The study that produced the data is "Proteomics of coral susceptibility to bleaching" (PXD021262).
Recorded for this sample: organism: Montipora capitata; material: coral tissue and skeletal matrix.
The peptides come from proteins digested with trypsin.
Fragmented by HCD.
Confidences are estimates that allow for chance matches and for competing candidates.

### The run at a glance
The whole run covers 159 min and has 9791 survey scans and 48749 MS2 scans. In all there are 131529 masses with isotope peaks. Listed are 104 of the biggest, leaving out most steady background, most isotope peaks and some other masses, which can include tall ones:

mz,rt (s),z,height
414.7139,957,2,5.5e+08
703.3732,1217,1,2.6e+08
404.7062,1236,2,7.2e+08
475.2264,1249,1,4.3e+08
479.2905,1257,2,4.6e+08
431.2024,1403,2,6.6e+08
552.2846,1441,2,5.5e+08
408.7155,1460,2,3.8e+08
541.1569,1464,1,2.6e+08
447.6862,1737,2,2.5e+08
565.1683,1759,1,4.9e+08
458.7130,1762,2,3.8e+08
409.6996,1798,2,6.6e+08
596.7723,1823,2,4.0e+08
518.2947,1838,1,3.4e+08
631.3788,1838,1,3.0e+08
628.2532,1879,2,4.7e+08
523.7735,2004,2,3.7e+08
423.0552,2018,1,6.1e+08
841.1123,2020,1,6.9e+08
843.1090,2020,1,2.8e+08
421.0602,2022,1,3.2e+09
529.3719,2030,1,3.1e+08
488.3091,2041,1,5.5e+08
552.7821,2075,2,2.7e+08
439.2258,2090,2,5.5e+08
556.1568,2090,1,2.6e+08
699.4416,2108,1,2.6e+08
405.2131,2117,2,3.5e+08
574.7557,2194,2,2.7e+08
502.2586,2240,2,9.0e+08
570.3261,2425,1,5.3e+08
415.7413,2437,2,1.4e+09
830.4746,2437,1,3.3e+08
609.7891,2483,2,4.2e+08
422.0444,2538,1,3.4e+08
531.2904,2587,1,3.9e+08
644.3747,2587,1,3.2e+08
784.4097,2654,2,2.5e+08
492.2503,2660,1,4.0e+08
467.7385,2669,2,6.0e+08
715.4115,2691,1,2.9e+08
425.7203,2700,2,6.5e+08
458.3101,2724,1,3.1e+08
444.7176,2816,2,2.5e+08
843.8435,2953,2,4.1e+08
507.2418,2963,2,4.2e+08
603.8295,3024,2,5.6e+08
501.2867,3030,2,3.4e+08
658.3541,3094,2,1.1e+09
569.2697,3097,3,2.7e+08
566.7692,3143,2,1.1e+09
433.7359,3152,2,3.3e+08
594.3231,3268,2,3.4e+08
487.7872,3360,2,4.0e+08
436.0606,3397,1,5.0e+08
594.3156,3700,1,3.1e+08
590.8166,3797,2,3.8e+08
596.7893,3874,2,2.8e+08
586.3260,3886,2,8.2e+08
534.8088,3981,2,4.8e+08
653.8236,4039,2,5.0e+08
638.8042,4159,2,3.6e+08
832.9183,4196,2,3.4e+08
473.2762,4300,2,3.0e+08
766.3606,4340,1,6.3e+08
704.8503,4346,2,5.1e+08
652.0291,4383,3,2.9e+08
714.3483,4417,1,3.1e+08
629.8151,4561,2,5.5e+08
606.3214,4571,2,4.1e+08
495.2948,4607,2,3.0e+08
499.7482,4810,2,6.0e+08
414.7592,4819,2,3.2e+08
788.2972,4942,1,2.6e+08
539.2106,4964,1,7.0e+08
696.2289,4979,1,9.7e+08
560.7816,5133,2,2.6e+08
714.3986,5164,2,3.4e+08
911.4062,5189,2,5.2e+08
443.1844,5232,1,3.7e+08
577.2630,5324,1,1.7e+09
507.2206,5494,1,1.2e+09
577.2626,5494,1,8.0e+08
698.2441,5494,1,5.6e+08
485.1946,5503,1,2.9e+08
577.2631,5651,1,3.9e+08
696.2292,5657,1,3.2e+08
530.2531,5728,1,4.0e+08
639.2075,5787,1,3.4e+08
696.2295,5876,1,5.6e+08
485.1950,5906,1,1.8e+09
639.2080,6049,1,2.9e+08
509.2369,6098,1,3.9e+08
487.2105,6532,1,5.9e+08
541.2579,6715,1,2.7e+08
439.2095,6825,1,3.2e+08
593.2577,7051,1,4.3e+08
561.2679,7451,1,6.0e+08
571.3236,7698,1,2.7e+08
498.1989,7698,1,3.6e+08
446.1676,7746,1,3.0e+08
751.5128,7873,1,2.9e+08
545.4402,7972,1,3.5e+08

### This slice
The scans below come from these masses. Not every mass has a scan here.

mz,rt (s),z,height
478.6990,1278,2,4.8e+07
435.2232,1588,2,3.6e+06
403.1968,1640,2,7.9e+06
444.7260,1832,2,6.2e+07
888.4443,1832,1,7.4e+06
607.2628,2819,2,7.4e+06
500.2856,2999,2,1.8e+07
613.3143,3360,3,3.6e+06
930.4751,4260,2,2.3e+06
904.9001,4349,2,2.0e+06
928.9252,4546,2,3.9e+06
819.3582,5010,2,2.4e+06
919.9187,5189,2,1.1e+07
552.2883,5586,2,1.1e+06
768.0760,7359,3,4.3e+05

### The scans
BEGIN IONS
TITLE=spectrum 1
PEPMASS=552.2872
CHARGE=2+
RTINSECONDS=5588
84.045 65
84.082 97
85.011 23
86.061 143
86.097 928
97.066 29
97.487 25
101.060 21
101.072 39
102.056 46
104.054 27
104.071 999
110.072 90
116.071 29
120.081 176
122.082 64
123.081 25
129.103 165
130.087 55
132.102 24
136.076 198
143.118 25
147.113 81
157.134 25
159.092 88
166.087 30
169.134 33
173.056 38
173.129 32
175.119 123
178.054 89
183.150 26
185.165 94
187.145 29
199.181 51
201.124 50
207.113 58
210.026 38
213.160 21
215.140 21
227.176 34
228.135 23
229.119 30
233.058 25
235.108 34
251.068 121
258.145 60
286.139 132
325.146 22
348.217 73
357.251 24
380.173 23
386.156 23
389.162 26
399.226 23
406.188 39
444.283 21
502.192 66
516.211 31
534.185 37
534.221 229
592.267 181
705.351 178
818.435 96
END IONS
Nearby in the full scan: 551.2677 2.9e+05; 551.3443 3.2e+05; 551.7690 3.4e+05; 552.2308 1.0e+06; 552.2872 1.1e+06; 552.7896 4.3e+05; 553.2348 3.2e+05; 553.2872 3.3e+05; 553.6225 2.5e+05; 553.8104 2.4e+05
Annotated peaks: 175.12: y1+, 406.19: y3+, 592.27: y4+, 705.35: y5+, 818.44: y6+, 173.06: b2+, 286.14: b3+, 399.23: b4+, 389.16: y3-NH3+, 258.15: a3+, 84.05: immonium Q-NH3, 86.10: immonium L/I, 101.07: immonium Q, 159.09: immonium W
ID: DGLLLWCQR [0.99]

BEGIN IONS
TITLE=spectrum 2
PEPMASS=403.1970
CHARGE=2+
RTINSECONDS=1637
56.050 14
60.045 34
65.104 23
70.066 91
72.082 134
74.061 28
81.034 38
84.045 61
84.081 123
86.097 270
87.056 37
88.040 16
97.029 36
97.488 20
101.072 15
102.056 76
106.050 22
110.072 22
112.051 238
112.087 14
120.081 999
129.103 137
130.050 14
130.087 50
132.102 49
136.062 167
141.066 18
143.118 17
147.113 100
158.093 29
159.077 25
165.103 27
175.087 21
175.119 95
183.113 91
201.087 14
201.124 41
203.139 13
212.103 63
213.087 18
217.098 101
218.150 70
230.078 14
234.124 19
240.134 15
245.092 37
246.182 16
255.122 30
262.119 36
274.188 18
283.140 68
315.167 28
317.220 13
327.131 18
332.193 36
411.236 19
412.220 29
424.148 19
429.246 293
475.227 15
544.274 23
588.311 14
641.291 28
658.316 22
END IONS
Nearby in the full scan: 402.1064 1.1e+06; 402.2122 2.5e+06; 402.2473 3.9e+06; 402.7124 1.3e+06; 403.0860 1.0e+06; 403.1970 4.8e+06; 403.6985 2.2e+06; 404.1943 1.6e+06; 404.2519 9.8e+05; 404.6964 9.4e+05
Annotated peaks: 147.11: y1+, 218.15: y2+, 332.19: y3+, 429.25: y4+, 544.27: y5+, 658.32: y6+, 262.12: b2+, 129.10: y1-H2O+, 130.09: y1-NH3+, 201.12: y2-NH3+, 315.17: y3-NH3+, 411.24: y4-H2O+, 412.22: y4-NH3+, 641.29: y6-NH3+, 245.09: b2-NH3+, 234.12: a2+, 212.10: internal PN, 213.09: internal DP, 230.08: internal ND, 283.14: internal PNA, 327.13: internal NDP, 70.07: immonium P, 84.08: immonium K-NH3, 87.06: immonium N, 88.04: immonium D, 120.08: immonium F
ID: FNDPNAK [0.99]

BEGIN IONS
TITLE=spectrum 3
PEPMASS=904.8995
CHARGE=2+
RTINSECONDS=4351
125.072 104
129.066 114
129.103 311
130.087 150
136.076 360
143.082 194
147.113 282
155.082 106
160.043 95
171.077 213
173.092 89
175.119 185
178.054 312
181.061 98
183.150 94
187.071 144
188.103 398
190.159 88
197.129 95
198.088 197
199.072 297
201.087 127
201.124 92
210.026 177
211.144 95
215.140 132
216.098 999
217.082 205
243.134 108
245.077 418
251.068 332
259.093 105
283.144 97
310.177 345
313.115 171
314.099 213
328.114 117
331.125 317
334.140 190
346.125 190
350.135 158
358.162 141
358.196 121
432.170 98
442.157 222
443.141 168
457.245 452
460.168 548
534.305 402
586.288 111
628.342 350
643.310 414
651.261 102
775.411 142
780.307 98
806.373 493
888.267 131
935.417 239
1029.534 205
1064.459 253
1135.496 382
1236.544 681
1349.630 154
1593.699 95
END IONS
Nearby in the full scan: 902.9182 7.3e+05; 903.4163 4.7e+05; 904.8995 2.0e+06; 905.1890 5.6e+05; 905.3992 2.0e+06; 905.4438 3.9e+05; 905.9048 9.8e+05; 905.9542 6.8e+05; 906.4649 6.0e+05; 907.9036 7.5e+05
Annotated peaks: 147.11: y1+, 310.18: y2+, 457.25: y3+, 586.29: y4+, 643.31: y5+, 806.37: y6+, 935.42: y7+, 1064.46: y8+, 1135.50: y9+, 1236.54: y10+, 1349.63: y11+, 1593.70: y13+, 216.10: b2+, 331.13: b3+, 460.17: b4+, 129.10: y1-H2O+, 130.09: y1-NH3+, 198.09: b2-H2O+, 199.07: b2-NH3+, 313.12: b3-H2O+, 314.10: b3-NH3+, 442.16: b4-H2O+, 443.14: b4-NH3+, 188.10: a2+, 432.17: a4+, 155.08: internal TA-H2O, 173.09: internal TA, 187.07: internal GE, 197.13: internal IT-H2O, 201.09: internal AE, 215.14: internal IT, 217.08: internal TD, 243.13: internal EI, 245.08: internal DE, 259.09: internal EE, 328.11: internal TDE-H2O, 334.14: internal GEF, 346.13: internal TDE, 350.14: internal EYG, 358.16: internal DEI, 136.08: immonium Y
ID: NTDEITAEEYGEFYK [0.99]

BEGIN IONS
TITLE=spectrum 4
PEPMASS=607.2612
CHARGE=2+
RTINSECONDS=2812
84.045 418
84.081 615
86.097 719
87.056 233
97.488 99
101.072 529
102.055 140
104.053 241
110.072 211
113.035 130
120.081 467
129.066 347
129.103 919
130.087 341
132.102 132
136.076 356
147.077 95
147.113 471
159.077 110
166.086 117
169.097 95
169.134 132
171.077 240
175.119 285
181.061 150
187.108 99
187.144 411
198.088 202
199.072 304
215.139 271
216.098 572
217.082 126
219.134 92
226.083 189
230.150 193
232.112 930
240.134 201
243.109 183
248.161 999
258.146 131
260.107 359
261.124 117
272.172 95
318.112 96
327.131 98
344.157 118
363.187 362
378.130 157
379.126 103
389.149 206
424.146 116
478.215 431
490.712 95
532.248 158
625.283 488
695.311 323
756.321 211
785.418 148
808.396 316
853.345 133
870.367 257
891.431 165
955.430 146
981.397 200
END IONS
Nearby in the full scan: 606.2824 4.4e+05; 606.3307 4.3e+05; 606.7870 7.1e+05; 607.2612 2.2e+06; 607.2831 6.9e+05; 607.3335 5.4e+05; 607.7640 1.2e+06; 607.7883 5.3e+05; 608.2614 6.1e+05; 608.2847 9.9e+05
Annotated peaks: 147.11: y1+, 248.16: y2+, 363.19: y3+, 478.22: y4+, 625.28: y5+, 756.32: y6+, 870.37: y7+, 216.10: b2+, 344.16: b3+, 129.10: y1-H2O+, 130.09: y1-NH3+, 230.15: y2-H2O+, 853.35: y7-NH3+, 981.40: y8-NH3+, 490.71: y8-H2O++, 198.09: b2-H2O+, 199.07: b2-NH3+, 327.13: b3-NH3+, 378.13: internal FDD, 84.05: immonium Q-NH3, 84.08: immonium K-NH3, 87.06: immonium N, 101.07: immonium Q, 104.05: immonium M, 120.08: immonium F
ID: TNQNMFDDTK [0.99]

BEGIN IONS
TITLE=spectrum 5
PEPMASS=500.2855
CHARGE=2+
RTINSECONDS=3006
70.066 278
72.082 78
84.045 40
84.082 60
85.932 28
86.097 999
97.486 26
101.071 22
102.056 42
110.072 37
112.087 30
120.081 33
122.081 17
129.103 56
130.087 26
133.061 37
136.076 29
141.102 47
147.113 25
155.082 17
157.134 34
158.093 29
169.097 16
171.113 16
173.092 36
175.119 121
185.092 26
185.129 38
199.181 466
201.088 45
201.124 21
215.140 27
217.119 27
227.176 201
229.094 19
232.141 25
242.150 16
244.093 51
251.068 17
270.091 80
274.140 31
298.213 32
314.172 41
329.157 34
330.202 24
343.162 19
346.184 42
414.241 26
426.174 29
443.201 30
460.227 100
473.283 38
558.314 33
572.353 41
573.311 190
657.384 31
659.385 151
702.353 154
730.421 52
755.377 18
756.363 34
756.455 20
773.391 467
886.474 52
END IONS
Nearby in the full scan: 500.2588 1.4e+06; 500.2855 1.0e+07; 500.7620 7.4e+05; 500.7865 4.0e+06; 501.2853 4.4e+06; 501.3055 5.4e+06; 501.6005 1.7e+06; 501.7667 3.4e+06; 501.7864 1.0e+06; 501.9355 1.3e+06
Annotated peaks: 175.12: y1+, 232.14: y2+, 346.18: y3+, 460.23: y4+, 573.31: y5+, 702.35: y6+, 773.39: y7+, 886.47: y8+, 227.18: b2+, 298.21: b3+, 158.09: y1-NH3+, 329.16: y3-NH3+, 443.20: y4-NH3+, 755.38: y7-H2O+, 756.36: y7-NH3+, 199.18: a2+, 157.13: internal LA-CO, 173.09: internal AE-CO, 185.13: internal LA, 201.09: internal AE, 229.09: internal NN, 314.17: internal LAE, 84.05: immonium E-H2O, 86.10: immonium L/I, 102.06: immonium E, 112.09: immonium R-NH3
ID: LLAEINNGR [0.99]

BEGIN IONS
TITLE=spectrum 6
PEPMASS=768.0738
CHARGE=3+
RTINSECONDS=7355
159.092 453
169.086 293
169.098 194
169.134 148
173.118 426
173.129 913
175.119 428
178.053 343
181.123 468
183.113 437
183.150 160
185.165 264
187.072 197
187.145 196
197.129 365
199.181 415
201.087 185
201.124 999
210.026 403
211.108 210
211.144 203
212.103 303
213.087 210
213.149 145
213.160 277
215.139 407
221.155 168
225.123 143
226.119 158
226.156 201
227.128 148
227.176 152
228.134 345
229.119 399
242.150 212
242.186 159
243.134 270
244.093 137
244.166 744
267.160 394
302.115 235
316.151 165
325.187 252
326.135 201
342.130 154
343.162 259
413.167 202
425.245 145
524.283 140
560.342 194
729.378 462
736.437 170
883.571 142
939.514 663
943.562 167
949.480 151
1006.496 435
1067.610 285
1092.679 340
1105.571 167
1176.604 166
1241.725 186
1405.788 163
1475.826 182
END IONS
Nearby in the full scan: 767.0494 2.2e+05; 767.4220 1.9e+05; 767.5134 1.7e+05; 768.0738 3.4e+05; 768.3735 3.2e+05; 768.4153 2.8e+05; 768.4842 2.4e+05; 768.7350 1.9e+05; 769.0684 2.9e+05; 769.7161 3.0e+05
Annotated peaks: 560.34: y5+, 943.56: y9+, 1241.73: y13+, 1475.83: y15+, 201.12: b2+, 316.15: b3+, 183.11: b2-H2O+, 173.13: a2+
ID: SIN[Deamidated]PDEAVAYGAAVQAAILKGDK [0.70] / none of these [0.30]

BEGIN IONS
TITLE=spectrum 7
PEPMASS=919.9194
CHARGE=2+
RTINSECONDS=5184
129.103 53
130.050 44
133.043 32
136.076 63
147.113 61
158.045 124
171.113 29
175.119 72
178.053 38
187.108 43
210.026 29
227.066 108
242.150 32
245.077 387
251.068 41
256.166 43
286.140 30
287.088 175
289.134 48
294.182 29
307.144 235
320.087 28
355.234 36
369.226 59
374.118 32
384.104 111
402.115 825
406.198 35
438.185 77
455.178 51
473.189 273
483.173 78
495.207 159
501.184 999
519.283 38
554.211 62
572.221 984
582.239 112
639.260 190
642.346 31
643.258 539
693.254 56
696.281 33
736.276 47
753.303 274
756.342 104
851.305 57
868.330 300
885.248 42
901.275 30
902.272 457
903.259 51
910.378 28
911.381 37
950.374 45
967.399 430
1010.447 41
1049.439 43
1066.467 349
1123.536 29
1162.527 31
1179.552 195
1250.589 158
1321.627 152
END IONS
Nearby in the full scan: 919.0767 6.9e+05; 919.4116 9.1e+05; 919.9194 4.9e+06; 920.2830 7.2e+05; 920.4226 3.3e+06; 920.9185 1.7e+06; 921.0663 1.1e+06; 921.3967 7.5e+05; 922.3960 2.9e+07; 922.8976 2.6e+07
Annotated peaks: 147.11: y1+, 307.14: y2+, 438.19: y3+, 495.21: y4+, 582.24: y5+, 639.26: y6+, 753.30: y7+, 868.33: y8+, 967.40: y9+, 1066.47: y10+, 1179.55: y11+, 1250.59: y12+, 1321.63: y13+, 129.10: y1-H2O+, 289.13: y2-H2O+, 736.28: y7-NH3+, 851.31: y8-NH3+, 950.37: y9-NH3+, 1049.44: y10-NH3+, 1162.53: y11-NH3+, 242.15: internal VAA, 256.17: internal AAL, 286.14: internal DVA, 355.23: internal VAAL, 133.04: immonium C(cam)
ID: ADDDVAALVVDNGSGMC[Carbamidomethyl]K as its M+2 isotope [0.99]

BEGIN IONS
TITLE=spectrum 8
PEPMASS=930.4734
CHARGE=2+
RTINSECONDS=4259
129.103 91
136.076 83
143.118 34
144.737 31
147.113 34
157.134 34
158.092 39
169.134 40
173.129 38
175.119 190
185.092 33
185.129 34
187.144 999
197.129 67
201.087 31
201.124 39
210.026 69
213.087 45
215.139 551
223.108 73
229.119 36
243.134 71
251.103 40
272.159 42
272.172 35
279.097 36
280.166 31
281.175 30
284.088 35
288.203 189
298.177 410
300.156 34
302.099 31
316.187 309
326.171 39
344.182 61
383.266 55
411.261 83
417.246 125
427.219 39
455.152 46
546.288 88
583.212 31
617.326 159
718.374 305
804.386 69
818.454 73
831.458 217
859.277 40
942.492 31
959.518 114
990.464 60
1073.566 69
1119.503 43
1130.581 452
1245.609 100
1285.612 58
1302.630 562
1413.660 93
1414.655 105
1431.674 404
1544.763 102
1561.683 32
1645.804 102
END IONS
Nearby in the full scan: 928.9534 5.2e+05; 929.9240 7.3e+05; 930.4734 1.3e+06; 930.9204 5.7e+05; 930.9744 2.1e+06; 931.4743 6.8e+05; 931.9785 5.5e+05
Annotated peaks: 175.12: y1+, 288.20: y2+, 417.25: y3+, 546.29: y4+, 617.33: y5+, 718.37: y6+, 831.46: y7+, 959.52: y8+, 1073.57: y9+, 1130.58: y10+, 1245.61: y11+, 1302.63: y12+, 1431.67: y13+, 1544.76: y14+, 1645.80: y15+, 215.14: b2+, 316.19: b3+, 158.09: y1-NH3+, 942.49: y8-NH3+, 1285.61: y12-NH3+, 1413.66: y13-H2O+, 1414.66: y13-NH3+, 197.13: b2-H2O+, 298.18: b3-H2O+, 411.26: b4-H2O+, 187.14: a2+, 201.09: internal AE, 243.13: internal IE, 284.09: internal EGD-H2O, 300.16: internal IEG, 302.10: internal EGD, 326.17: internal TIE-H2O, 344.18: internal TIE
ID: TITIEGDGNQLTAEELR [0.99]

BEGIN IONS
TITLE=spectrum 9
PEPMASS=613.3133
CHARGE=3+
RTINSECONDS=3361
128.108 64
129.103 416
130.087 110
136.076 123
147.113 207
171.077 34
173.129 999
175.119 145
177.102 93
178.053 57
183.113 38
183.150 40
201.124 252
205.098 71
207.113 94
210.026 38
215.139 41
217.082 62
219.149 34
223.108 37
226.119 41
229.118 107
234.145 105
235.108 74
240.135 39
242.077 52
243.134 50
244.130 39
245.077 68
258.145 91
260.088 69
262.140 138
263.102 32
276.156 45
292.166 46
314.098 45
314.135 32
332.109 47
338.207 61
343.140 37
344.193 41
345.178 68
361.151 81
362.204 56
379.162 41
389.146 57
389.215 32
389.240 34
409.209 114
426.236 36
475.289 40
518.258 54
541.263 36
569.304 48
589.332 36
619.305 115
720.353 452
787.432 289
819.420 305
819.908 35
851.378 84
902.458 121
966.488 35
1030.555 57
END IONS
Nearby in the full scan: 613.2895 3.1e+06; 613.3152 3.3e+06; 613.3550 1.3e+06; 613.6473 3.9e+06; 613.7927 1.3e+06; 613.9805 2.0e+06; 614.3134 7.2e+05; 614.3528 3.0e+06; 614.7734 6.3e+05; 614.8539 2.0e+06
Annotated peaks: 147.11: y1+, 234.15: y2+, 362.20: y3+, 475.29: y4+, 589.33: y5+, 787.43: y7+, 902.46: y8+, 1030.56: y9+, 201.12: b2+, 129.10: y1-H2O+, 130.09: y1-NH3+, 344.19: y3-H2O+, 345.18: y3-NH3+, 183.11: b2-H2O+, 173.13: a2+, 217.08: internal ES, 229.12: internal LD, 244.13: internal KD, 245.08: internal DE, 292.17: internal YK, 314.10: internal DES-H2O, 314.14: internal DPT, 332.11: internal DES, 426.24: internal PTNL, 136.08: immonium Y
ID: TVLDESYKDPTNLQSK [0.99]

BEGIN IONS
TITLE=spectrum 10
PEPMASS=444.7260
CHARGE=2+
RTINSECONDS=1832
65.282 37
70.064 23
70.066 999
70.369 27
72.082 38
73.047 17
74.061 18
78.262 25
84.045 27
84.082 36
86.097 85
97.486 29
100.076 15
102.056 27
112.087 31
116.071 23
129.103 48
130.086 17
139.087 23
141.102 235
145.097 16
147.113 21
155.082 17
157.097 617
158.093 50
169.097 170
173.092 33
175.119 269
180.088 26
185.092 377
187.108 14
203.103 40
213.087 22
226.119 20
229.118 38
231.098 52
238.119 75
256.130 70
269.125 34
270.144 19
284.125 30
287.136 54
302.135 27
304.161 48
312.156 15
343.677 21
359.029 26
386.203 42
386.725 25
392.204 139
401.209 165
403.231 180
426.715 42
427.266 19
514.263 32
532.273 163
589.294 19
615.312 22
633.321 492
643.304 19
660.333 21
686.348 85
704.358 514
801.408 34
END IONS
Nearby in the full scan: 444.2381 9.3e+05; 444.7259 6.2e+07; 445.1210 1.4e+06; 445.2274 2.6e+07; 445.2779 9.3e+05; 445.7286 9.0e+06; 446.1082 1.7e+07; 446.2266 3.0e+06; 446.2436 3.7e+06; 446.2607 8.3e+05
Annotated peaks: 175.12: y1+, 304.16: y2+, 403.23: y3+, 532.27: y4+, 633.32: y5+, 704.36: y6+, 801.41: y7+, 401.21: y7++, 185.09: b2+, 256.13: b3+, 158.09: y1-NH3+, 287.14: y2-NH3+, 386.20: y3-NH3+, 514.26: y4-H2O+, 615.31: y5-H2O+, 686.35: y6-H2O+, 343.68: y6-H2O++, 392.20: y7-H2O++, 238.12: b3-H2O+, 157.10: a2+, 141.10: internal PA-CO, 145.10: internal AT-CO, 155.08: internal AT-H2O, 169.10: internal PA, 173.09: internal AT, 203.10: internal TE-CO, 213.09: internal TE-H2O, 229.12: internal EV, 231.10: internal TE, 270.14: internal PAT, 284.13: internal ATE-H2O, 302.14: internal ATE, 70.07: immonium P, 72.08: immonium V, 74.06: immonium T, 84.05: immonium E-H2O, 102.06: immonium E, 112.09: immonium R-NH3
ID: SPATEVER [0.99]

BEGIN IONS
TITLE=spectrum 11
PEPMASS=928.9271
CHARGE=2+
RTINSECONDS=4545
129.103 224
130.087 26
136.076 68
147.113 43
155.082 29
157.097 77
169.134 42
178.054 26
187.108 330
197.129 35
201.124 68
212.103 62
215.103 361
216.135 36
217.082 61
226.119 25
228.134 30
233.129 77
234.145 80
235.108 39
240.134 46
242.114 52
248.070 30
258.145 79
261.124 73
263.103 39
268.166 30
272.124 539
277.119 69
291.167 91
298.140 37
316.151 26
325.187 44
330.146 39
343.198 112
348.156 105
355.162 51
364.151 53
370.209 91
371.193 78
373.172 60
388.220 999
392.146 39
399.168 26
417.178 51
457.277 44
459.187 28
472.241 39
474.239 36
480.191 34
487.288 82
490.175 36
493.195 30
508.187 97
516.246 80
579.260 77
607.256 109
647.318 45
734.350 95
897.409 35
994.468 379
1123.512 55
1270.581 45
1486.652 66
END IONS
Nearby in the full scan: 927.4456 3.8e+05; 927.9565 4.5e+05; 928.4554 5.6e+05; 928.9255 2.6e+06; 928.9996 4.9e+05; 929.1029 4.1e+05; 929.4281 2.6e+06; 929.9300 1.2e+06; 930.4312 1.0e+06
Annotated peaks: 147.11: y1+, 234.15: y2+, 291.17: y3+, 388.22: y4+, 487.29: y5+, 647.32: y6+, 897.41: y8+, 994.47: y9+, 1270.58: y11+, 1486.65: y13+, 215.10: b2+, 272.12: b3+, 371.19: b4+, 472.24: b5+, 129.10: y1-H2O+, 130.09: y1-NH3+, 216.14: y2-H2O+, 370.21: y4-H2O+, 187.11: a2+, 343.20: a4+, 155.08: internal PG, 157.10: internal VG, 169.13: internal VP-CO, 197.13: internal VP, 201.12: internal VT, 217.08: internal TD, 233.13: internal PY-CO, 235.11: internal DF-CO, 240.13: internal GVT-H2O, 242.11: internal PGS, 248.07: internal SC[Carbamidomethyl], 258.15: internal GVT, 261.12: internal PY, 263.10: internal DF, 277.12: internal FE, 298.14: internal VTD-H2O, 316.15: internal VTD, 330.15: internal PYS-H2O, 348.16: internal PYS, 364.15: internal TDF, 373.17: internal GVTD, 392.15: internal DFE, 493.20: internal TDFE, 508.19: internal PYSC[Carbamidomethyl], 607.26: internal PYSC[Carbamidomethyl]V, 136.08: immonium Y
ID: DVGVTDFEPYSC[Carbamidomethyl]VPGSK [0.99]

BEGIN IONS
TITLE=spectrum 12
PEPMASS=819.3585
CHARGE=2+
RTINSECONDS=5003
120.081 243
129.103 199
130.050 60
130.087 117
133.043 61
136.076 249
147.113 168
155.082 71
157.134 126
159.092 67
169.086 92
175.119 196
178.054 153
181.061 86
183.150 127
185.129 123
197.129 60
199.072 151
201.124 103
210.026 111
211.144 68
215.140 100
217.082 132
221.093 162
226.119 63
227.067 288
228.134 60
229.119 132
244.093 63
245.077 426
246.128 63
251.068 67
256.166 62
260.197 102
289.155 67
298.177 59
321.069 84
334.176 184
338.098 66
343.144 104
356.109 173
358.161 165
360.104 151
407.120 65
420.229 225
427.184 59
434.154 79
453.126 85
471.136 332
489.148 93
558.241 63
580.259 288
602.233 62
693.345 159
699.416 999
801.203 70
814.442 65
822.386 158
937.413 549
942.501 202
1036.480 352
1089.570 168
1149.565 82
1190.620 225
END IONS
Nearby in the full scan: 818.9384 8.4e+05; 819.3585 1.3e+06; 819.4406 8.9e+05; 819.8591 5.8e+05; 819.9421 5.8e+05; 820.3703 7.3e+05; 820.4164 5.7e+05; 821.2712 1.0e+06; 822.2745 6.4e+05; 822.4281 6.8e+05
Annotated peaks: 147.11: y1+, 260.20: y2+, 420.23: y3+, 580.26: y4+, 693.35: y5+, 822.39: y6+, 937.41: y7+, 1036.48: y8+, 1149.57: y9+, 245.08: b2+, 489.15: b4+, 602.23: b5+, 129.10: y1-H2O+, 130.09: y1-NH3+, 227.07: b2-H2O+, 356.11: b3-H2O+, 471.14: b4-H2O+, 217.08: a2+, 358.16: internal EDL, 360.10: internal DED, 434.15: internal LC[Carbamidomethyl]C[Carbamidomethyl], 133.04: immonium C(cam)
ID: EDEDLVDELC[Carbamidomethyl]C[Carbamidomethyl]IK [0.99]

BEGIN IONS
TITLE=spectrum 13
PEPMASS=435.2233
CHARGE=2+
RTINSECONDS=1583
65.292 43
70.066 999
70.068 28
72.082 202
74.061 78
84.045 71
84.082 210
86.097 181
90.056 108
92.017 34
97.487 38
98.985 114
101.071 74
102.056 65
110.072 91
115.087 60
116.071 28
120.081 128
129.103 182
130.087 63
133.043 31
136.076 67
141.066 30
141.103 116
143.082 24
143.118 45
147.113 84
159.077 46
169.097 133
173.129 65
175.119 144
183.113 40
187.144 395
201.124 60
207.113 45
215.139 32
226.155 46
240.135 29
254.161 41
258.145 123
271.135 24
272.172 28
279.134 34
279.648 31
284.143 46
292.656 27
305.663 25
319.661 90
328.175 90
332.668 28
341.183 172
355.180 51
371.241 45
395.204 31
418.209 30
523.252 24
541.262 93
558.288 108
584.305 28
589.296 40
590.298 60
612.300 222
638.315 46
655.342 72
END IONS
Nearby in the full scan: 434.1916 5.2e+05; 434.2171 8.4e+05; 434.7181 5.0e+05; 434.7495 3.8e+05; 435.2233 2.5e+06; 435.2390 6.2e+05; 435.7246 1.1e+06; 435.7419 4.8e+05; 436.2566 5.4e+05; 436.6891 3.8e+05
Annotated peaks: 90.06: y1+, 159.08: b2+, 258.15: b3+, 541.26: b6+, 612.30: b7+, 143.08: y2-H2O+, 141.07: b2-H2O+, 240.14: b3-H2O+, 523.25: b6-H2O+, 584.31: a7+, 70.07: immonium P, 72.08: immonium V
ID: SAVDAPAPAA [0.60] / none of these [0.40]

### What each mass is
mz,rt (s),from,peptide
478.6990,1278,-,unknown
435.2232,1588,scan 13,SAVDAPAPAA (uncertain)
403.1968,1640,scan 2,FNDPNAK
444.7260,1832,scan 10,SPATEVER
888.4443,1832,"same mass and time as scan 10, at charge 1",SPATEVER
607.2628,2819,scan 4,TNQNMFDDTK
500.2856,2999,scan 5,LLAEINNGR
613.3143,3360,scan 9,TVLDESYKDPTNLQSK
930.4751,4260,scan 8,TITIEGDGNQLTAEELR
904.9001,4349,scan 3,NTDEITAEEYGEFYK
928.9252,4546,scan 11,DVGVTDFEPYSC[Carbamidomethyl]VPGSK
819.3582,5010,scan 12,EDEDLVDELC[Carbamidomethyl]C[Carbamidomethyl]IK
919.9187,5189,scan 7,ADDDVAALVVDNGSGMC[Carbamidomethyl]K as its M+2 isotope
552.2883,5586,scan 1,DGLLLWCQR
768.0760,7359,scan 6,SIN[Deamidated]PDEAVAYGAAVQAAILKGDK (uncertain)